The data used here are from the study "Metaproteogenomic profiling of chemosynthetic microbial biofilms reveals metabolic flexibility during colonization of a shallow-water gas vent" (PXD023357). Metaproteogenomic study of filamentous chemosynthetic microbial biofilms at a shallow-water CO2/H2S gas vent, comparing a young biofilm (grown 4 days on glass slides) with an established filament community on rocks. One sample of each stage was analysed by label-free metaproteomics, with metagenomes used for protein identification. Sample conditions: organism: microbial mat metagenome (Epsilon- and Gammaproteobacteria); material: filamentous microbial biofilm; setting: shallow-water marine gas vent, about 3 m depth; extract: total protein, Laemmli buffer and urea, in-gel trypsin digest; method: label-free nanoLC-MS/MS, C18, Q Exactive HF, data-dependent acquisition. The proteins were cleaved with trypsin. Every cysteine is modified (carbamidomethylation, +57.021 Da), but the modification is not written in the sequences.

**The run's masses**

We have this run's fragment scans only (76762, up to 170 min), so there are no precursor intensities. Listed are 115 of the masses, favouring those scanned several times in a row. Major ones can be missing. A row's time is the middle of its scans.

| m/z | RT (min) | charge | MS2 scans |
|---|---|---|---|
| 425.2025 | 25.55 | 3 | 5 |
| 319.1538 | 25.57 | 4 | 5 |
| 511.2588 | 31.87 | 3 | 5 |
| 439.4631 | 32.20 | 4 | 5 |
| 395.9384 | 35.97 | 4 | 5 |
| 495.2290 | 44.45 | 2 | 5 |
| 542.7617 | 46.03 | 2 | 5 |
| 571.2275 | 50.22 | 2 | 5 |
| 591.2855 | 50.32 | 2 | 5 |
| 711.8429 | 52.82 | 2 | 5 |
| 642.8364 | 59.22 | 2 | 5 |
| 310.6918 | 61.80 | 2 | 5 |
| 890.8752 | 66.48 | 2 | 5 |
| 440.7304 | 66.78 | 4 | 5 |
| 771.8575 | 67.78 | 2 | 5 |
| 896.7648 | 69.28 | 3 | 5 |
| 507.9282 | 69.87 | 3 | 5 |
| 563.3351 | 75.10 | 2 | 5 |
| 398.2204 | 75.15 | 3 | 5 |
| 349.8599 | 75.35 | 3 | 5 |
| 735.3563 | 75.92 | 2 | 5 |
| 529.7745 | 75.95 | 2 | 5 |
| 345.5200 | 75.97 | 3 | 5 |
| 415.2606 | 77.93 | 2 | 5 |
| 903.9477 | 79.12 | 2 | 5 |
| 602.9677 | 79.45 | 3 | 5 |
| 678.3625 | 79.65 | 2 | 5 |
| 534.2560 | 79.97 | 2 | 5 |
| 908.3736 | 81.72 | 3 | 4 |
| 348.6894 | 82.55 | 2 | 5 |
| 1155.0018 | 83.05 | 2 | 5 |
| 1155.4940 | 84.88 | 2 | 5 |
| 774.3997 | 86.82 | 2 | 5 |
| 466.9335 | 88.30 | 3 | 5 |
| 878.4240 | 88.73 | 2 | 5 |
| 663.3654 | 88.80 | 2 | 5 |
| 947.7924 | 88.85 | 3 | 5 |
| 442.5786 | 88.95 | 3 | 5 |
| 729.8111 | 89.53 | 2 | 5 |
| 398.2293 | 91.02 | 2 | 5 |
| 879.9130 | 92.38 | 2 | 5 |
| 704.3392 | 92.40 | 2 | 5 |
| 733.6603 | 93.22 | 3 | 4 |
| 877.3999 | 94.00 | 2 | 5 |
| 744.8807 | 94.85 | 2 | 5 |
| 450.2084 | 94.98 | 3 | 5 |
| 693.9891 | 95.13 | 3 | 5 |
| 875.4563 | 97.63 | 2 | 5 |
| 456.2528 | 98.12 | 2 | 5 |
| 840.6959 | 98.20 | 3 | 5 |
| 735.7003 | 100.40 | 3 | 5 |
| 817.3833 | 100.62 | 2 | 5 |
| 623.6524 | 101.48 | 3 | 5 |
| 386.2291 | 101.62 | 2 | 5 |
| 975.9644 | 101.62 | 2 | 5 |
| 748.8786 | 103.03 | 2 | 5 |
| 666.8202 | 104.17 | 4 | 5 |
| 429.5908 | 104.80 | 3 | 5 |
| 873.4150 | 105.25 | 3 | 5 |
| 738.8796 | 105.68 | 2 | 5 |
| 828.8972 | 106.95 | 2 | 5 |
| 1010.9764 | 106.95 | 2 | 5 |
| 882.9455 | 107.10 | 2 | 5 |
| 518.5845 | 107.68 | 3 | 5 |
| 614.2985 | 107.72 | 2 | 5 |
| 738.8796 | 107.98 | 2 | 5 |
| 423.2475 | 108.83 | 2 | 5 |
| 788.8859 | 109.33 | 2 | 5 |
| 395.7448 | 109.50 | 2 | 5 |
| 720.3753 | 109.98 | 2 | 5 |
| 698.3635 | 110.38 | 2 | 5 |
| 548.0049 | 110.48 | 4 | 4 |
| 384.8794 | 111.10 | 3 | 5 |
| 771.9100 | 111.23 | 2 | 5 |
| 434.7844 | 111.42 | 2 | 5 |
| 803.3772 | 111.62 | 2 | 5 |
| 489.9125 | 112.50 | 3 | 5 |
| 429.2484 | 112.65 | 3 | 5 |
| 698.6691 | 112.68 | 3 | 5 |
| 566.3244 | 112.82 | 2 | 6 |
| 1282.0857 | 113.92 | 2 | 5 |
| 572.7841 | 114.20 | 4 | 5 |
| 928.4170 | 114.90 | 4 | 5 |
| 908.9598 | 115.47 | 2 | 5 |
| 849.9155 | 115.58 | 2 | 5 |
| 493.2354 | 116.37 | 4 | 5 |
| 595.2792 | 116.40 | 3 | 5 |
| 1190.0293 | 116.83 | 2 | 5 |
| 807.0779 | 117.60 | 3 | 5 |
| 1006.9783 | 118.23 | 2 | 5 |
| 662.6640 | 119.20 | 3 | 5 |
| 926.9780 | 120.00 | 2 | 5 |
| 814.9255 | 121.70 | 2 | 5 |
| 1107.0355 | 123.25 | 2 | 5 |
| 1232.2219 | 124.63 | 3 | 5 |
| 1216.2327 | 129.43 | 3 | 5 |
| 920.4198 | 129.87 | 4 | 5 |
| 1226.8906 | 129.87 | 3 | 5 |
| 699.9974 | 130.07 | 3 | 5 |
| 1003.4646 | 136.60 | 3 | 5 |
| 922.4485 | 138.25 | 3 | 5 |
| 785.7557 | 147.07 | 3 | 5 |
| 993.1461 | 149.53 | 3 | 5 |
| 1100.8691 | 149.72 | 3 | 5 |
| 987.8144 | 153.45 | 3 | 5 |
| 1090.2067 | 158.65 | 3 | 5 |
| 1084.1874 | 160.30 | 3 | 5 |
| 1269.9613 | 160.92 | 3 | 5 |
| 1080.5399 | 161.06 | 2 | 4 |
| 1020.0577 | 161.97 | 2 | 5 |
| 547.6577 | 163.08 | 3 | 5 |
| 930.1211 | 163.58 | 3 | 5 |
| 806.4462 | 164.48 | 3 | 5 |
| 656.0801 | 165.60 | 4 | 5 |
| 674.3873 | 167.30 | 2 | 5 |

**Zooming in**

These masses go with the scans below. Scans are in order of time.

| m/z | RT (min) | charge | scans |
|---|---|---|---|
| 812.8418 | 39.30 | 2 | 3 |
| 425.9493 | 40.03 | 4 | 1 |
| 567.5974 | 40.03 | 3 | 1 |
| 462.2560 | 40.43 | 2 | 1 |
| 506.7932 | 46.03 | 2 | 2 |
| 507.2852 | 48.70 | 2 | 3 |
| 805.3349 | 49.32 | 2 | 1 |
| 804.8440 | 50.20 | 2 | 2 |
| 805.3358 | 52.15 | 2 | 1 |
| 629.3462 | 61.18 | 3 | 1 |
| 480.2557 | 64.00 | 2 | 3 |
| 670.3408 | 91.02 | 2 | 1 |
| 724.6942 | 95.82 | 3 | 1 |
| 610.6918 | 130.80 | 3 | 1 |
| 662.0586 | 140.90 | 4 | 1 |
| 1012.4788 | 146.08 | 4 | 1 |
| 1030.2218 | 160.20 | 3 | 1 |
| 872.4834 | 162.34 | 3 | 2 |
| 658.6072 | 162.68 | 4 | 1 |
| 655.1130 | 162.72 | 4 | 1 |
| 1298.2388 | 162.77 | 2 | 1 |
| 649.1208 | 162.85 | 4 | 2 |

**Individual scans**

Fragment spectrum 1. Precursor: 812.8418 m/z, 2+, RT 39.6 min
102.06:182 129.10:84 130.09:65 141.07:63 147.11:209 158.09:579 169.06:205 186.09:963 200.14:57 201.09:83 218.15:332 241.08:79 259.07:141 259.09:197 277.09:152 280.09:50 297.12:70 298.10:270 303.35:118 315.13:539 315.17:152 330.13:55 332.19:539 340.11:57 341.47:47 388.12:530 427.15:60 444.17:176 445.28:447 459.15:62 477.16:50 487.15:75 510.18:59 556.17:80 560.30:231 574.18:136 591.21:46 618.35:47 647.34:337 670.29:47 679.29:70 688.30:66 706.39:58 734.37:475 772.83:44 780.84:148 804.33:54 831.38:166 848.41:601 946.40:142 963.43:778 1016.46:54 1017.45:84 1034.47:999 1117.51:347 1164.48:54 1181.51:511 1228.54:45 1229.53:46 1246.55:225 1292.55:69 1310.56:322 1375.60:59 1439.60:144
What it could be: {"NAEEM[Oxidation]ADNSSDLNAK": "secure"}
Peak annotations:
102.06	imm E
129.10	y1-H2O
130.09	y1-NH3
147.11	y1
158.09	a2
169.06	b2-NH3
186.09	b2
200.14	y2-H2O
201.09	AE internal
218.15	y2
241.08	EE-H2O internal
259.07	EM[Oxidation]-H2O internal
259.09	EE internal
277.09	EM[Oxidation] internal
297.12	b3-H2O
298.10	b3-NH3
315.13	b3
315.17	y3-NH3
330.13	AEE internal
332.19	y3
427.15	b4-NH3
444.17	b4
445.28	y4
477.16	AEEM[Oxidation] internal
560.30	y5
574.18	b5-NH3
591.21	b5
647.34	y6
734.37	y7
780.84	p-CH4SO^2+
804.33	p-NH3^2+
831.38	y8-NH3
848.41	y8
946.40	y9-NH3
963.43	y9
1016.46	y10-H2O
1017.45	y10-NH3
1034.47	y10
1117.51	y11-CH4SO
1164.48	y11-NH3
1181.51	y11
1246.55	y12-CH4SO
1292.55	y12-H2O
1310.56	y12
1375.60	y13-CH4SO
1439.60	y13

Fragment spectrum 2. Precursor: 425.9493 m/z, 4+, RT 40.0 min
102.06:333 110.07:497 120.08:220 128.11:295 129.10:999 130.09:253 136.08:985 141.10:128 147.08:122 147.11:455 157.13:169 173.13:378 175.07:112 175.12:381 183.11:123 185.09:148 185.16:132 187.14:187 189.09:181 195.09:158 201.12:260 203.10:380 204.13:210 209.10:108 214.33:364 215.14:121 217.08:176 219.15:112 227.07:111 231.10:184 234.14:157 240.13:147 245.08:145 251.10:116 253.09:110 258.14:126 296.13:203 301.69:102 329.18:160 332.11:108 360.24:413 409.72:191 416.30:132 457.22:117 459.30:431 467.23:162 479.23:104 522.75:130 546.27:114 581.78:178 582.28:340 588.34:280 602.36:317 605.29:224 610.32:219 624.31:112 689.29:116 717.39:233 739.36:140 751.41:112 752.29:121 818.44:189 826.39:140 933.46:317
What it could be: {"TGHYTEVSSEDYKGK": "secure"}
Peak annotations:
102.06	imm E
110.07	imm H
129.10	y1-H2O
130.09	y1-NH3
136.08	imm Y
147.11	y1
204.13	y2
296.13	b3
332.11	SED internal
457.22	y8^2+
610.32	y5
689.29	b6
739.36	y6
826.39	y7
Probably co-isolated: VTPAHDTNDYEVGKR [z=4] - y1 175.12, b2 201.12, y3 360.24, y4 459.30, y5 588.34, y6 751.41

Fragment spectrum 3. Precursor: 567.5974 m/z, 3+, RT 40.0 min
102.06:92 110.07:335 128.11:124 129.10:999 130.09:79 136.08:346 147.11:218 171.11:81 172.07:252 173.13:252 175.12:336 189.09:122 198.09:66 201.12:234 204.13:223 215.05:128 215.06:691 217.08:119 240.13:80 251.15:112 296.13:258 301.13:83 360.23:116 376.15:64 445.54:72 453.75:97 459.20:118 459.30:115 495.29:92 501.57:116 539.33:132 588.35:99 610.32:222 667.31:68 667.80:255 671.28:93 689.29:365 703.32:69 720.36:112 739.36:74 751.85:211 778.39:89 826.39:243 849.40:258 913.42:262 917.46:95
Same neutral mass as scan 2, at another charge and at about the same time. Shared peaks include that scan's b3, b6, y1, y2, y5, y6 and y7.
What it could be: {"TGHYTEVSSEDYKGK": "secure"}
Peak annotations:
102.06	imm E
110.07	imm H
129.10	y1-H2O
130.09	y1-NH3
136.08	imm Y
147.11	y1
204.13	y2
296.13	b3
459.20	b4
495.29	y4
610.32	y5
671.28	b6-H2O
689.29	b6
703.32	y12^2+
739.36	y6
826.39	y7
913.42	y8

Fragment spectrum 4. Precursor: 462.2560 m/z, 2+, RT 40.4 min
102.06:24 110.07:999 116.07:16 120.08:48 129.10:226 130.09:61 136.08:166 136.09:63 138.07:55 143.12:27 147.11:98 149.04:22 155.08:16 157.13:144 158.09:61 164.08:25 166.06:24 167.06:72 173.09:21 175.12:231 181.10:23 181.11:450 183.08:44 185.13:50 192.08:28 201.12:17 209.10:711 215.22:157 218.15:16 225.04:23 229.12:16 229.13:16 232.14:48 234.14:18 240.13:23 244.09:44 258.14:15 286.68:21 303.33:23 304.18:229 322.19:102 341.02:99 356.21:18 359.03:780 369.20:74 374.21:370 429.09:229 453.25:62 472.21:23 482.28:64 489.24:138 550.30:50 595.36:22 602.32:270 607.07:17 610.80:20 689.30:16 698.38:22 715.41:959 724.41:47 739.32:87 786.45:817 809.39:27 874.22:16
What it could be: {"HALIDQAR": "secure"}
Peak annotations:
110.07	imm H
157.13	AL-CO internal
158.09	y1-NH3
175.12	y1
181.11	a2
185.13	AL internal
201.12	ID-CO internal
209.10	b2
229.12	ID internal
229.13	y2-NH3
244.09	DQ internal
304.18	b3-H2O
322.19	b3
356.21	y3-H2O
374.21	y3
453.25	p-H2O^2+
472.21	y4-NH3
489.24	y4
550.30	b5
602.32	y5
698.38	y6-NH3
715.41	y6
786.45	y7

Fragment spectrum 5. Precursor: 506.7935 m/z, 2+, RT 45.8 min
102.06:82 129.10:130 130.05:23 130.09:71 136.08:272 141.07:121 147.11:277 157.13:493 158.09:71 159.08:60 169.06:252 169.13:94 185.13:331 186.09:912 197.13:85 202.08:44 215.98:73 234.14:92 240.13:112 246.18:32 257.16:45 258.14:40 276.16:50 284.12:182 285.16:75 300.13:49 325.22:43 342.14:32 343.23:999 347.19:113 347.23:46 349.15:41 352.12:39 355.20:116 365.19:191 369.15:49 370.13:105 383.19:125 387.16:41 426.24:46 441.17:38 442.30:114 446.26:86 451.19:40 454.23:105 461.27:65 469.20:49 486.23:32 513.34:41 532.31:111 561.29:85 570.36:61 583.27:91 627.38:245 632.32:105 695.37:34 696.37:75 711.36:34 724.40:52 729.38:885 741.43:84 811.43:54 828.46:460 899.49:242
What it could be: {"IASNGGAVPVK": "secure"}
Peak annotations:
129.10	y1-H2O
130.09	y1-NH3
147.11	y1
157.13	a2
185.13	b2
186.09	GGA internal
246.18	y2
285.16	GGAV internal
300.13	NGGA internal
325.22	y3-H2O
343.23	y3
442.30	y4
513.34	y5
570.36	y6
627.38	y7
724.40	y8-NH3
741.43	y8
811.43	y9-NH3
828.46	y9
899.49	y10

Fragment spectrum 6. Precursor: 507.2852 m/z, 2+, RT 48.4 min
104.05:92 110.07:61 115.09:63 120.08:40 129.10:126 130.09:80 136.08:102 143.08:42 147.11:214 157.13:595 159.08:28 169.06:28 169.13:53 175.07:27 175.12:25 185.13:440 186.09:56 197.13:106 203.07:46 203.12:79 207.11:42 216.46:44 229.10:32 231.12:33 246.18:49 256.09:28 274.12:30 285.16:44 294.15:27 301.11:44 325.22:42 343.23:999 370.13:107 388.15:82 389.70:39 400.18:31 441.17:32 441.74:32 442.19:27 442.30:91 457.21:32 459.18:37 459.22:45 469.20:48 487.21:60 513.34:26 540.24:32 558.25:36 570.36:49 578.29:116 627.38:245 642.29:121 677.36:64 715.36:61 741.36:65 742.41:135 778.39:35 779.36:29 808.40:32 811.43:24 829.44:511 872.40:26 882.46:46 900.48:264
Compared with scan 5, the neutral mass is about 0.98 Da heavier. Shared peaks include scan 5's b2, y1, y2, y3, y4, y5, y6 and y7. Shifted by that mass: that scan's y8 to 742.41, y9 to 829.44, y10 to 900.48.
What it could be: {"IASN[Deamidated]GGAVPVK": "secure"}
Peak annotations:
129.10	y1-H2O
130.09	y1-NH3
147.11	y1
157.13	a2
159.08	AS internal
169.13	VP-CO internal
175.07	SN[Deamidated]-CO internal
185.13	b2
186.09	GGA internal
197.13	VP internal
203.07	SN[Deamidated] internal
246.18	y2
285.16	GGAV internal
301.11	N[Deamidated]GGA internal
325.22	y3-H2O
343.23	y3
441.74	y10-H2O^2+
442.30	y4
513.34	y5
570.36	y6
627.38	y7
742.41	y8
811.43	y9-H2O
829.44	y9
882.46	y10-H2O
900.48	y10

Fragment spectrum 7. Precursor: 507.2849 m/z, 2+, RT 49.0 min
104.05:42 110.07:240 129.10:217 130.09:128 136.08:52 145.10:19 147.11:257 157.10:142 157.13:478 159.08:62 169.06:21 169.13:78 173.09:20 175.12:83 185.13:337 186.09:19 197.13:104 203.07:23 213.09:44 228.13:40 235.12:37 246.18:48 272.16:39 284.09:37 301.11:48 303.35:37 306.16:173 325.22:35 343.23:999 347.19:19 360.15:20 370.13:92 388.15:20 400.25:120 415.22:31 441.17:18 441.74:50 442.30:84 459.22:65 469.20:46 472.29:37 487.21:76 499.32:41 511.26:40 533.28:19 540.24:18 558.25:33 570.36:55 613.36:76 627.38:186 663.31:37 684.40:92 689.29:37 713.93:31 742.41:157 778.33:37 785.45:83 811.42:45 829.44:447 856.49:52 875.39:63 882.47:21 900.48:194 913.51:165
The same precursor as scan 6. Shared peaks include that scan's y2, y3, y4, y6, y7, y8, y9 and y10.
What it could be: {"IASN[Deamidated]GGAVPVK": "secure"}
Peak annotations:
129.10	y1-H2O
130.09	y1-NH3
147.11	y1
157.13	a2
159.08	AS internal
169.13	VP-CO internal
185.13	b2
186.09	GGA internal
197.13	VP internal
203.07	SN[Deamidated] internal
228.13	GAV internal
246.18	y2
272.16	b3
301.11	N[Deamidated]GGA internal
325.22	y3-H2O
343.23	y3
415.22	y9^2+
441.74	y10-H2O^2+
442.30	y4
570.36	y6
627.38	y7
742.41	y8
811.42	y9-H2O
829.44	y9
882.47	y10-H2O
900.48	y10

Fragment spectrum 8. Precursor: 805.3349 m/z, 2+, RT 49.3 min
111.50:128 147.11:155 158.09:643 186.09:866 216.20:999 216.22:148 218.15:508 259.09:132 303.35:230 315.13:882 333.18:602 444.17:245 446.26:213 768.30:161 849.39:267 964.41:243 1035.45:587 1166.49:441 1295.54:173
Relative to scan 1, the neutral mass is about 15.01 Da lighter. Shared peaks include that scan's b2, b3, b4, y1 and y2. Shifted by that mass: scan 1's y11 to 1166.49, y12 to 1295.54.
What it could be: {"NAEEMADNSSDLN[Deamidated]AK": "secure"}
Peak annotations:
147.11	y1
158.09	a2
186.09	b2
218.15	y2
259.09	EE internal
315.13	b3
333.18	y3
444.17	b4
446.26	y4
849.39	y8
964.41	y9
1035.45	y10
1166.49	y11
1295.54	y12

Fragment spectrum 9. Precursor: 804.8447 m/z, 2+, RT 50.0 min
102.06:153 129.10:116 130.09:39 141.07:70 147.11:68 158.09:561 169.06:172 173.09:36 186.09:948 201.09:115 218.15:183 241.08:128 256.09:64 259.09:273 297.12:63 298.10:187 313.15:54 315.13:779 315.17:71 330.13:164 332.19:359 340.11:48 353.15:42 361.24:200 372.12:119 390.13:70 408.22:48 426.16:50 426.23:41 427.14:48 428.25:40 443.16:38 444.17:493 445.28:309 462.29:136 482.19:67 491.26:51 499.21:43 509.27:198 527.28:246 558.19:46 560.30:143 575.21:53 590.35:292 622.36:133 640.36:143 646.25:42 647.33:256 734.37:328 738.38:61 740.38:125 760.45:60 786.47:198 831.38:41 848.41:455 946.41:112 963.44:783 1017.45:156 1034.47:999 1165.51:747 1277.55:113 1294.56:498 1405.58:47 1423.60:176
Against scan 8, the neutral mass is about 0.98 Da lighter. The peaks in common include scan 8's b2, b3, b4, y1 and y2. Moved by the same mass: that scan's y3 to 332.19, y4 to 445.28, y8 to 848.41, y9 to 963.44, y10 to 1034.47.
What it could be: {"NAEEMADNSSDLNAK": "secure"}
Peak annotations:
102.06	imm E
129.10	y1-H2O
130.09	y1-NH3
147.11	y1
158.09	a2
169.06	b2-NH3
173.09	AE-CO internal
186.09	b2
201.09	AE internal
218.15	y2
241.08	EE-H2O internal
259.09	EE internal
297.12	b3-H2O
298.10	b3-NH3
315.13	b3
315.17	y3-NH3
330.13	AEE internal
332.19	y3
372.12	EEM-H2O internal
390.13	EEM internal
426.16	b4-H2O
427.14	b4-NH3
428.25	y4-NH3
444.17	b4
445.28	y4
558.19	b5-NH3
560.30	y5
575.21	b5
646.25	b6
647.33	y6
734.37	y7
831.38	y8-NH3
848.41	y8
946.41	y9-NH3
963.44	y9
1017.45	y10-NH3
1034.47	y10
1165.51	y11
1294.56	y12
1405.58	y13-H2O
1423.60	y13

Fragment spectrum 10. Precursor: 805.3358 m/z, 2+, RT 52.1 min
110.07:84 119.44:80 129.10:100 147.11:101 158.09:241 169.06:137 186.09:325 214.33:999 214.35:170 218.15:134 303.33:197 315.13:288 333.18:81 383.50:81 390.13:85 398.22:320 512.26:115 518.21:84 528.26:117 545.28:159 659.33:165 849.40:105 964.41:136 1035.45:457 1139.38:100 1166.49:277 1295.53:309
Same precursor as scan 8, but 3 min later. Shared peaks include that scan's y1, y2, y3, y8, y9, y10, y11 and y12.
What it could be: {"NAEEMADNSSDLN[Deamidated]AK": "probable"}
Peak annotations:
129.10	y1-H2O
147.11	y1
158.09	a2
169.06	b2-NH3
186.09	b2
218.15	y2
315.13	b3
333.18	y3
390.13	EEM internal
849.40	y8
964.41	y9
1035.45	y10
1166.49	y11
1295.53	y12

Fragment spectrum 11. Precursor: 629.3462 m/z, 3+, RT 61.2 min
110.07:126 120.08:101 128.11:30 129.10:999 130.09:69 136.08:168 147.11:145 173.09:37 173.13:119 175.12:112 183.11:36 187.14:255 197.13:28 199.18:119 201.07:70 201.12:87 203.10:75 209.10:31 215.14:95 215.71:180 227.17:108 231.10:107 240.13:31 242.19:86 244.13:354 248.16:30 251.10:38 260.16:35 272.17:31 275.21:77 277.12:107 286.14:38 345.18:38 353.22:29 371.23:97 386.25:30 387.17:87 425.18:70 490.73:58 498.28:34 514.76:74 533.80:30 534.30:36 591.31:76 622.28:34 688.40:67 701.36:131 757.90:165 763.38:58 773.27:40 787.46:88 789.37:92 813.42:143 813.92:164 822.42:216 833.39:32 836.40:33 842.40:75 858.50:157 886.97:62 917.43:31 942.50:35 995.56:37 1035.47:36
What it could be: {"LKELGYDAHAVNEGLKK with an M+1 precursor": "secure"}
Peak annotations:
110.07	imm H
129.10	y1-H2O
130.09	y1-NH3
136.08	imm Y
147.11	y1
242.19	b2
275.21	y2
353.22	b3-H2O
371.23	b3
498.28	y9^2+
533.80	y10^2+
534.30	y10^2+ iso1
591.31	y11^2+
688.40	y6
701.36	y13^2+
757.90	y14^2+
787.46	y7
813.42	y15-H2O^2+
813.92	y15-H2O^2+ iso1
822.42	y15^2+
858.50	y8
995.56	y9

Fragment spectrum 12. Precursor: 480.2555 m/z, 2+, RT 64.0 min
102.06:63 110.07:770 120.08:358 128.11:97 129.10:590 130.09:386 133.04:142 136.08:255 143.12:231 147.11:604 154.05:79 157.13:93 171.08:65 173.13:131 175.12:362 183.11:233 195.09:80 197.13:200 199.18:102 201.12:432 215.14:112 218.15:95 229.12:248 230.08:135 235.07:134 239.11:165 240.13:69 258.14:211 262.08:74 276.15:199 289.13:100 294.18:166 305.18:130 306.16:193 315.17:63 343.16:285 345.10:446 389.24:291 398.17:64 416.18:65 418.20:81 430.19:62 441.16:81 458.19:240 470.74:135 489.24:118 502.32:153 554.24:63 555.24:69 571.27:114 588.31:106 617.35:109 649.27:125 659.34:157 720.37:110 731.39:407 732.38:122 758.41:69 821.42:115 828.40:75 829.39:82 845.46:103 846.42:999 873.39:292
What it could be: not identified

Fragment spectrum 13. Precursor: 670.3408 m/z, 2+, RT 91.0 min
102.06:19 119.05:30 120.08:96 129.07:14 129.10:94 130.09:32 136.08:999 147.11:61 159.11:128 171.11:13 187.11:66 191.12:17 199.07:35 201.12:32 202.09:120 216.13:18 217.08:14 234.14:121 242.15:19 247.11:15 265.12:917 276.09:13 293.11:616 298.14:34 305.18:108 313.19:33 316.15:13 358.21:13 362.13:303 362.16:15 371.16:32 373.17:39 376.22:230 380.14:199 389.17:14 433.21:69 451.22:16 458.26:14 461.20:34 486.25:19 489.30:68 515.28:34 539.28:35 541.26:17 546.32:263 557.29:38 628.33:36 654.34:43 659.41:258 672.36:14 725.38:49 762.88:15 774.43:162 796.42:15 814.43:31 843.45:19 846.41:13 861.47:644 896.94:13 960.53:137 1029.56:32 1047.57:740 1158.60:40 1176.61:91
What it could be: {"YESVSDLGLAASK": "secure"}
Peak annotations:
102.06	imm E
129.10	y1-H2O
130.09	y1-NH3
136.08	imm Y
147.11	y1
159.11	SV-CO internal
171.11	LG internal
187.11	SV internal
199.07	ES-H2O internal
216.13	y2-H2O
217.08	ES internal
234.14	y2
242.15	GLA internal
265.12	a2
293.11	b2
298.14	ESV-H2O internal
305.18	y3
313.19	GLAA internal
316.15	ESV internal
358.21	y4-H2O
362.13	b3-H2O
373.17	SDLG internal
376.22	y4
380.14	b3
389.17	SVSD internal
461.20	b4-H2O
489.30	y5
515.28	y11-H2O^2+
546.32	y6
659.41	y7
774.43	y8
843.45	y9-H2O
861.47	y9
960.53	y10
1029.56	y11-H2O
1047.57	y11
1158.60	y12-H2O
1176.61	y12

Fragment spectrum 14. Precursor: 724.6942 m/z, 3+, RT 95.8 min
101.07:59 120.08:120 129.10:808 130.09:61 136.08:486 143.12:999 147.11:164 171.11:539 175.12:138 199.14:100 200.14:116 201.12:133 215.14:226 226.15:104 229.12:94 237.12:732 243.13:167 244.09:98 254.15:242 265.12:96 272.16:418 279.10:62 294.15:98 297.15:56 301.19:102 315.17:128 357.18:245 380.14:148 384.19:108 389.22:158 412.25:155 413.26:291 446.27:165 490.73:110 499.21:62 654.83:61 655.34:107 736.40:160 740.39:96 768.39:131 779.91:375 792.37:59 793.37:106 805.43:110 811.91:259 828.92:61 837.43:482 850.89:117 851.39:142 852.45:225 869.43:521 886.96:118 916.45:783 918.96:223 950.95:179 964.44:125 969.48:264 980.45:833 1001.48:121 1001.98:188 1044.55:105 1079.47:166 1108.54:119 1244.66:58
What it could be: {"GLTYDSGGLSLKPGTAM[Oxidation]VNM[Oxidation]K": "secure"}
Peak annotations:
129.10	y1-H2O
130.09	y1-NH3
136.08	imm Y
143.12	a2
147.11	y1
171.11	b2
254.15	b3-H2O
272.16	b3
294.15	y2
315.17	SGGL internal
380.14	TYD internal
490.73	y9^2+
654.83	y12^2+
736.40	y15-CH4SO^2+
768.39	y15^2+
779.91	y16-CH4SO^2+
811.91	y16^2+
837.43	y17-CH4SO^2+
869.43	y17^2+
916.45	y9-CH4SO
918.96	y18-CH4SO^2+
950.95	y18^2+
969.48	y19-CH4SO^2+
980.45	y9
1001.48	y19^2+
1001.98	y19^2+ iso1
1044.55	y10-CH4SO
1108.54	y10
1244.66	y12-CH4SO

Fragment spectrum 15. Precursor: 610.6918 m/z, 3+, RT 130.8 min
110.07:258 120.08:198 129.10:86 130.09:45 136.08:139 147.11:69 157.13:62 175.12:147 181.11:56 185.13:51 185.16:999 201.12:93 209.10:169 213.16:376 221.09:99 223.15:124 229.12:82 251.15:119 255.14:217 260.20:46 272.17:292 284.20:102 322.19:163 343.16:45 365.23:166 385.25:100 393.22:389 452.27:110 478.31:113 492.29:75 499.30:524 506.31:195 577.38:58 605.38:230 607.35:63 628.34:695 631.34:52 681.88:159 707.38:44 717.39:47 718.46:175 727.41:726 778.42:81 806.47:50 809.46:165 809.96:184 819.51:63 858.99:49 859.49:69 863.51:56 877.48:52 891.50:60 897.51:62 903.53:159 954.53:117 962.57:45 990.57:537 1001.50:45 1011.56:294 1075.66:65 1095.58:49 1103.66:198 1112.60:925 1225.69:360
What it could be: {"IVALAHITGGGIVENLPR": "secure"}
Peak annotations:
110.07	imm H
157.13	AL-CO internal
175.12	y1
181.11	AH-CO internal
185.13	AL internal
185.16	a2
201.12	VE-CO internal
209.10	AH internal
213.16	b2
223.15	HI-CO internal
229.12	VE internal
251.15	HI internal
255.14	y2-NH3
272.17	y2
284.20	b3
322.19	LAH internal
343.16	VEN internal
385.25	y3
393.22	ALAH internal
499.30	y4
577.38	a6
605.38	b6
628.34	y5
681.88	y13^2+
717.39	y14^2+
718.46	b7
727.41	y6
809.46	y16^2+
809.96	y16^2+ iso1
819.51	b8
858.99	y17^2+
859.49	y17^2+ iso1
897.51	y8
954.53	y9
962.57	a11
990.57	b11
1011.56	y10
1075.66	a12
1095.58	y11-NH3
1103.66	b12
1112.60	y11
1225.69	y12

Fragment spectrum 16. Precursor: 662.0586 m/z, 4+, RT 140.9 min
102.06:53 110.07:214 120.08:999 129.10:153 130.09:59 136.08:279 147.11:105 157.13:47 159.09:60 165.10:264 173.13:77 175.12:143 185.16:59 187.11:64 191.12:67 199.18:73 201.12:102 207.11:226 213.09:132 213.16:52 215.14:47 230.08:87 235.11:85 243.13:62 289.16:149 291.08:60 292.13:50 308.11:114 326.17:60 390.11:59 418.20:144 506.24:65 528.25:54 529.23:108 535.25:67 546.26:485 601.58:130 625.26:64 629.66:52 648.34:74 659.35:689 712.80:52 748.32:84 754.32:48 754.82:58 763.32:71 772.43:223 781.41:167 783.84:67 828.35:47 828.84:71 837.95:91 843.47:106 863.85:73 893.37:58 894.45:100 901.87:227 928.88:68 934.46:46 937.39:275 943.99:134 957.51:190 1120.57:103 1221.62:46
What it could be: {"FCS[Formyl]NLEHELEHTYNALLQENR": "favoured"}
Peak annotations:
102.06	imm E
110.07	imm H
120.08	imm F
136.08	imm Y
175.12	y1
215.14	LE-CO internal
230.08	S[Formyl]N internal
243.13	LE internal
289.16	y2
308.11	b2
390.11	CS[Formyl]N internal
418.20	y3
528.25	y4-H2O
529.23	y4-NH3
546.26	y4
601.58	b14^3+
625.26	b15^3+
659.35	y5
712.80	b11^2+
754.32	b12-H2O^2+
754.82	b12-H2O^2+ iso1
763.32	b12^2+
772.43	y6
843.47	y7
893.37	b14-NH3^2+
901.87	b14^2+
928.88	b15-NH3^2+
937.39	b15^2+
957.51	y8
1120.57	y9
1221.62	y10

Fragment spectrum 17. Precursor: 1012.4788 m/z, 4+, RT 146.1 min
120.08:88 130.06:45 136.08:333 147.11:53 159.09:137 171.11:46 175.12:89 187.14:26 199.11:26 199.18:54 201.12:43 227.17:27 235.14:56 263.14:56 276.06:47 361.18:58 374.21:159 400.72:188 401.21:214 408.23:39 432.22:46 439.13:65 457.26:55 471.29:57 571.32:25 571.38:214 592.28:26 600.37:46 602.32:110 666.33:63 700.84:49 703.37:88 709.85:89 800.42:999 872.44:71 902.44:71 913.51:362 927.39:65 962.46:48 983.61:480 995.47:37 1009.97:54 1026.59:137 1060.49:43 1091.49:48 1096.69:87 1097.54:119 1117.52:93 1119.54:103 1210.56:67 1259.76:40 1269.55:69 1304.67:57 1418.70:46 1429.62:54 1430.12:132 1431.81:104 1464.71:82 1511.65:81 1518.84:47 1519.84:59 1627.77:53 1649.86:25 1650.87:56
What it could be: {"REDKIEMSLN[Deamidated]LSPTWSETNWYCDYILPTGLAGER with an M+1 precursor": "uncertain", "REDKIEMSLNLSPTWSETN[Deamidated]WYCDYILPTGLAGER with an M+1 precursor": "outside chance"}
Peak annotations under the best match:
136.08	imm Y
159.09	imm W
171.11	GL internal
175.12	y1
199.11	PT internal
199.18	IL-CO internal
201.12	SL internal
227.17	IL internal
276.06	CD internal
361.18	y3
400.72	y8^2+
401.21	y8^2+ iso1
432.22	y4
439.13	YCD internal
457.26	y9^2+
602.32	y6
700.84	b12-NH3^2+
703.37	y7
800.42	y8
902.44	b7
913.51	y9
1026.59	y10
1304.67	y12
1464.71	y13
1627.77	y14

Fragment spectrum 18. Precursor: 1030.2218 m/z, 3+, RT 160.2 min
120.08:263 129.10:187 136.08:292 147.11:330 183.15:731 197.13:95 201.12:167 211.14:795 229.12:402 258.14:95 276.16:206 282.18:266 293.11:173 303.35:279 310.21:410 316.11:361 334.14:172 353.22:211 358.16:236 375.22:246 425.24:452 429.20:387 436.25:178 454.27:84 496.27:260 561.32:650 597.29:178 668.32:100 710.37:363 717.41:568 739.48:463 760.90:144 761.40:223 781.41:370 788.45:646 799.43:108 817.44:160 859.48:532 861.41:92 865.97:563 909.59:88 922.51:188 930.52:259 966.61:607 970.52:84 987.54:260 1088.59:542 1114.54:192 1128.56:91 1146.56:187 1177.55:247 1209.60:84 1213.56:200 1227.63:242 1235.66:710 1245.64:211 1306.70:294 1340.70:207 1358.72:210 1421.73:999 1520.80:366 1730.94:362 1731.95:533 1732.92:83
What it could be: {"IDEAPALATYSLLPIVN[Deamidated]AFTQAAGVSVVEK": "secure"}
Peak annotations:
120.08	imm F
129.10	y1-H2O
136.08	imm Y
147.11	y1
183.15	LP-CO internal
201.12	a2
211.14	LP internal
229.12	b2
258.14	y2-H2O
276.16	y2
282.18	PAL internal
310.21	PIV internal
316.11	DEA internal
334.14	N[Deamidated]AF internal
353.22	APAL internal
358.16	b3
375.22	y3
425.24	PIVN[Deamidated] internal
429.20	b4
454.27	PALAT internal
496.27	PIVN[Deamidated]A internal
561.32	y5
597.29	b6
710.37	b7
717.41	y7
760.90	y15^2+
761.40	y15^2+ iso1
781.41	b8
788.45	y8
817.44	y16^2+
859.48	y9
865.97	y17^2+
922.51	y18^2+
970.52	y10-NH3
987.54	y10
1088.59	y11
1114.54	b11-H2O
1227.63	b12-H2O
1235.66	y12
1245.64	b12
1306.70	y13
1340.70	b13-H2O
1358.72	b13
1421.73	y14
1520.80	y15
1730.94	y17
1731.95	y17 iso1

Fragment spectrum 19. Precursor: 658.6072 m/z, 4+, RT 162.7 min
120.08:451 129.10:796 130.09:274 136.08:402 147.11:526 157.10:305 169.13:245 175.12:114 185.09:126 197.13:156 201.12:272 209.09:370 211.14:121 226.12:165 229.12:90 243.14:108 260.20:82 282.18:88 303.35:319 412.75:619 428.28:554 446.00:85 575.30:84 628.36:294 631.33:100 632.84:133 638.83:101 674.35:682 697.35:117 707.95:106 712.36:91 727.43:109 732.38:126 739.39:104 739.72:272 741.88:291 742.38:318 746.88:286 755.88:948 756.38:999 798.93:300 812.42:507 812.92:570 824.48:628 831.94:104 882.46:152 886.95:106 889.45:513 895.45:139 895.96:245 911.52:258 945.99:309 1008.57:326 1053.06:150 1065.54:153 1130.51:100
What it could be: none found

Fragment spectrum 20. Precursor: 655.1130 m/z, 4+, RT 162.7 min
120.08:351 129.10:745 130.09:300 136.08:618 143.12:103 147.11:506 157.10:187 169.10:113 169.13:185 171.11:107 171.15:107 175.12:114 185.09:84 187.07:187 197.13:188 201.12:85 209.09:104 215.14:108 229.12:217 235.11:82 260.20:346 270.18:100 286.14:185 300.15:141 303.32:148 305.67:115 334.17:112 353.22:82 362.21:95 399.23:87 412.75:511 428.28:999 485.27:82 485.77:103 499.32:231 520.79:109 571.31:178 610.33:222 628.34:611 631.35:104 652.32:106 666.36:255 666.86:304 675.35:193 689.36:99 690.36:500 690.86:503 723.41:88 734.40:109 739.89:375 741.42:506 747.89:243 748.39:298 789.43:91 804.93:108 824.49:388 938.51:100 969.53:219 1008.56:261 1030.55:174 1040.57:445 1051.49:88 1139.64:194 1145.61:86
What it could be: no confident match

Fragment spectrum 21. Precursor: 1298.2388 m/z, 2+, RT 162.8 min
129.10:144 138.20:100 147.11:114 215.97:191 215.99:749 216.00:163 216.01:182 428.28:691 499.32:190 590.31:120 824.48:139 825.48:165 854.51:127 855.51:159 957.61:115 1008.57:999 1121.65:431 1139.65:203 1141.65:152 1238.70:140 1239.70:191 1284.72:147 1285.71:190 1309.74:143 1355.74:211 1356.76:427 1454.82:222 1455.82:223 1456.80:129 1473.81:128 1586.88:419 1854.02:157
What it could be: {"NKGVQTLLDAVVAYLPSPVEAPAIK with an M+2 precursor": "probable"}
Peak annotations:
129.10	y1-H2O
147.11	y1
428.28	y4
499.32	y5
824.48	y8
825.48	y8 iso1
854.51	b8
855.51	b8 iso1
1008.57	y10
1121.65	y11
1139.65	b11
1238.70	b12
1239.70	b12 iso1
1284.72	y12
1285.71	y12 iso1
1309.74	b13
1355.74	y13
1356.76	y13 iso1
1454.82	y14
1455.82	y14 iso1

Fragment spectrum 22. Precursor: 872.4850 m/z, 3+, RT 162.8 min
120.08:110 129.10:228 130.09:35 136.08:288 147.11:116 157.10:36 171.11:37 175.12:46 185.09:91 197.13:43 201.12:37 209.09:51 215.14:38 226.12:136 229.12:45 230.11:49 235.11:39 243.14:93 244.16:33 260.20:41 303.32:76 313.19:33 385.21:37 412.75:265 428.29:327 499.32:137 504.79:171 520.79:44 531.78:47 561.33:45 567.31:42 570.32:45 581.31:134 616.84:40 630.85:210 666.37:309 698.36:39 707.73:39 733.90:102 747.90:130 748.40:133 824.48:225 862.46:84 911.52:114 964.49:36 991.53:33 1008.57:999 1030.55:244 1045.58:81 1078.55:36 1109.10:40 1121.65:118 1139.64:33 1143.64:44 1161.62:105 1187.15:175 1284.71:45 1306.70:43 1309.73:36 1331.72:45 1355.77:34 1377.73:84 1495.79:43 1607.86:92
What it could be: {"NKGVQTLLDAVVAYLPSPVEAPAIK with a sodium ion in place of a proton (+21.982 Da); the site is not settled": "probable"}
Peak annotations:
129.10	y1-H2O
130.09	y1-NH3
136.08	imm Y
147.11	y1
157.10	GV internal
171.11	AV internal
185.09	PS internal
197.13	PV internal
201.12	VE-CO internal
215.14	TL internal
226.12	b2-NH3
229.12	VE internal
230.11	QT internal
235.11	AY internal
243.14	b2
260.20	y2
412.75	y8^2+
428.29	y4
499.32	y5
504.79	y10^2+
531.78	b10^2+
561.33	y11^2+
581.31	b11^2+
630.85	b12^2+
666.37	b13^2+
747.90	b14^2+
748.40	b14^2+ iso1
824.48	y8
911.52	y9
1008.57	y10
1109.10	y21^2+
1121.65	y11
1161.62	b11
1187.15	y23^2+
1284.71	y12
1331.72	b13
1607.86	b15

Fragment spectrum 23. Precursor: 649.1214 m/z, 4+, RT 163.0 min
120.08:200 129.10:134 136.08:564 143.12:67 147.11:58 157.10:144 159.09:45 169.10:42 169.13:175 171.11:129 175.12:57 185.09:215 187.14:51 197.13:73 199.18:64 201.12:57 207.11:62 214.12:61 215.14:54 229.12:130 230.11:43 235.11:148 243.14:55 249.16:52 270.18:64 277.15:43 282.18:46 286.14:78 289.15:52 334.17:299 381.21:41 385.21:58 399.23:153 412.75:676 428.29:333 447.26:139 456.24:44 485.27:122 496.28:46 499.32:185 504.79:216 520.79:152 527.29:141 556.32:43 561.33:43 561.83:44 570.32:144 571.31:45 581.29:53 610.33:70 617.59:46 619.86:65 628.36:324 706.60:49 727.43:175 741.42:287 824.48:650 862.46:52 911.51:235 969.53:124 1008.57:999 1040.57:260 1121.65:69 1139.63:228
Compared with scan 22, this peptide measures about 21.98 Da lighter. The peaks in common include scan 22's y5, y8, y8^2+, y9, y10, y10^2+, y11 and y11^2+. Shifted by that mass, divided by the ion's charge: that scan's b10^2+ to 520.79, b11 to 1139.63, b11^2+ to 570.32, b12^2+ to 619.86.
What it could be: {"NKGVQTLLDAVVAYLPSPVEAPAIK": "secure"}
Peak annotations:
129.10	y1-H2O
136.08	imm Y
143.12	AV-CO internal
147.11	y1
157.10	GV internal
169.10	AP internal
169.13	PV-CO internal
171.11	AV internal
185.09	PS internal
187.14	TL-CO internal
197.13	PV internal
201.12	LD-CO internal
207.11	AY-CO internal
215.14	TL internal
229.12	LD internal
230.11	QT internal
235.11	AY internal
243.14	b2
249.16	YL-CO internal
270.18	AVV internal
277.15	YL internal
282.18	PAI internal
286.14	DAV internal
334.17	VAY internal
381.21	PSPV internal
385.21	DAVV internal
399.23	b4
412.75	y8^2+
428.29	y4
447.26	y9-H2O^2+
485.27	b9^2+
496.28	y10-NH3^2+
499.32	y5
504.79	y10^2+
520.79	b10^2+
527.29	b5
561.33	y11^2+
561.83	y11^2+ iso1
570.32	b11^2+
581.29	PSPVEA internal
610.33	b6-H2O
619.86	b12^2+
628.36	y6
727.43	y7
741.42	b7
824.48	y8
911.51	y9
969.53	b9
1008.57	y10
1040.57	b10
1121.65	y11
1139.63	b11

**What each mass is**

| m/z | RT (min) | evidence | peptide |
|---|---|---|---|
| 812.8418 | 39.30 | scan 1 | NAEEM[Oxidation]ADNSSDLNAK |
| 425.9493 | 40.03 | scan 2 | TGHYTEVSSEDYKGK |
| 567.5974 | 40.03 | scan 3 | TGHYTEVSSEDYKGK |
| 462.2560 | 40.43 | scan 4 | HALIDQAR |
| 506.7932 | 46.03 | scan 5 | IASNGGAVPVK |
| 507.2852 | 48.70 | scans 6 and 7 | IASN[Deamidated]GGAVPVK |
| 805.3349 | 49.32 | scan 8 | NAEEMADNSSDLN[Deamidated]AK |
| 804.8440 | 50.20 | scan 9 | NAEEMADNSSDLNAK |
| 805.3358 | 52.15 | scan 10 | NAEEMADNSSDLN[Deamidated]AK |
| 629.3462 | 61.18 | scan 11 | LKELGYDAHAVNEGLKK with an M+1 precursor |
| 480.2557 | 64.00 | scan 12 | unknown |
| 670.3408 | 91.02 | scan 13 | YESVSDLGLAASK |
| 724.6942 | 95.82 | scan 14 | GLTYDSGGLSLKPGTAM[Oxidation]VNM[Oxidation]K |
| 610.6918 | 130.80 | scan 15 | IVALAHITGGGIVENLPR |
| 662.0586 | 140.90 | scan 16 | FCS[Formyl]NLEHELEHTYNALLQENR (uncertain) |
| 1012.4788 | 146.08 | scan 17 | REDKIEMSLN[Deamidated]LSPTWSETNWYCDYILPTGLAGER with an M+1 precursor (uncertain) |
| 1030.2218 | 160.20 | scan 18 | IDEAPALATYSLLPIVN[Deamidated]AFTQAAGVSVVEK |
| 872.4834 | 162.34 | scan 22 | NKGVQTLLDAVVAYLPSPVEAPAIK + a sodium ion in place of a proton (+21.982 Da) (site open) |
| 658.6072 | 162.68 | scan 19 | unknown |
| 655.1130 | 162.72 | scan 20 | unknown |
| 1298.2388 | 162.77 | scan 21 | NKGVQTLLDAVVAYLPSPVEAPAIK with an M+2 precursor |
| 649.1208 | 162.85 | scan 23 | NKGVQTLLDAVVAYLPSPVEAPAIK |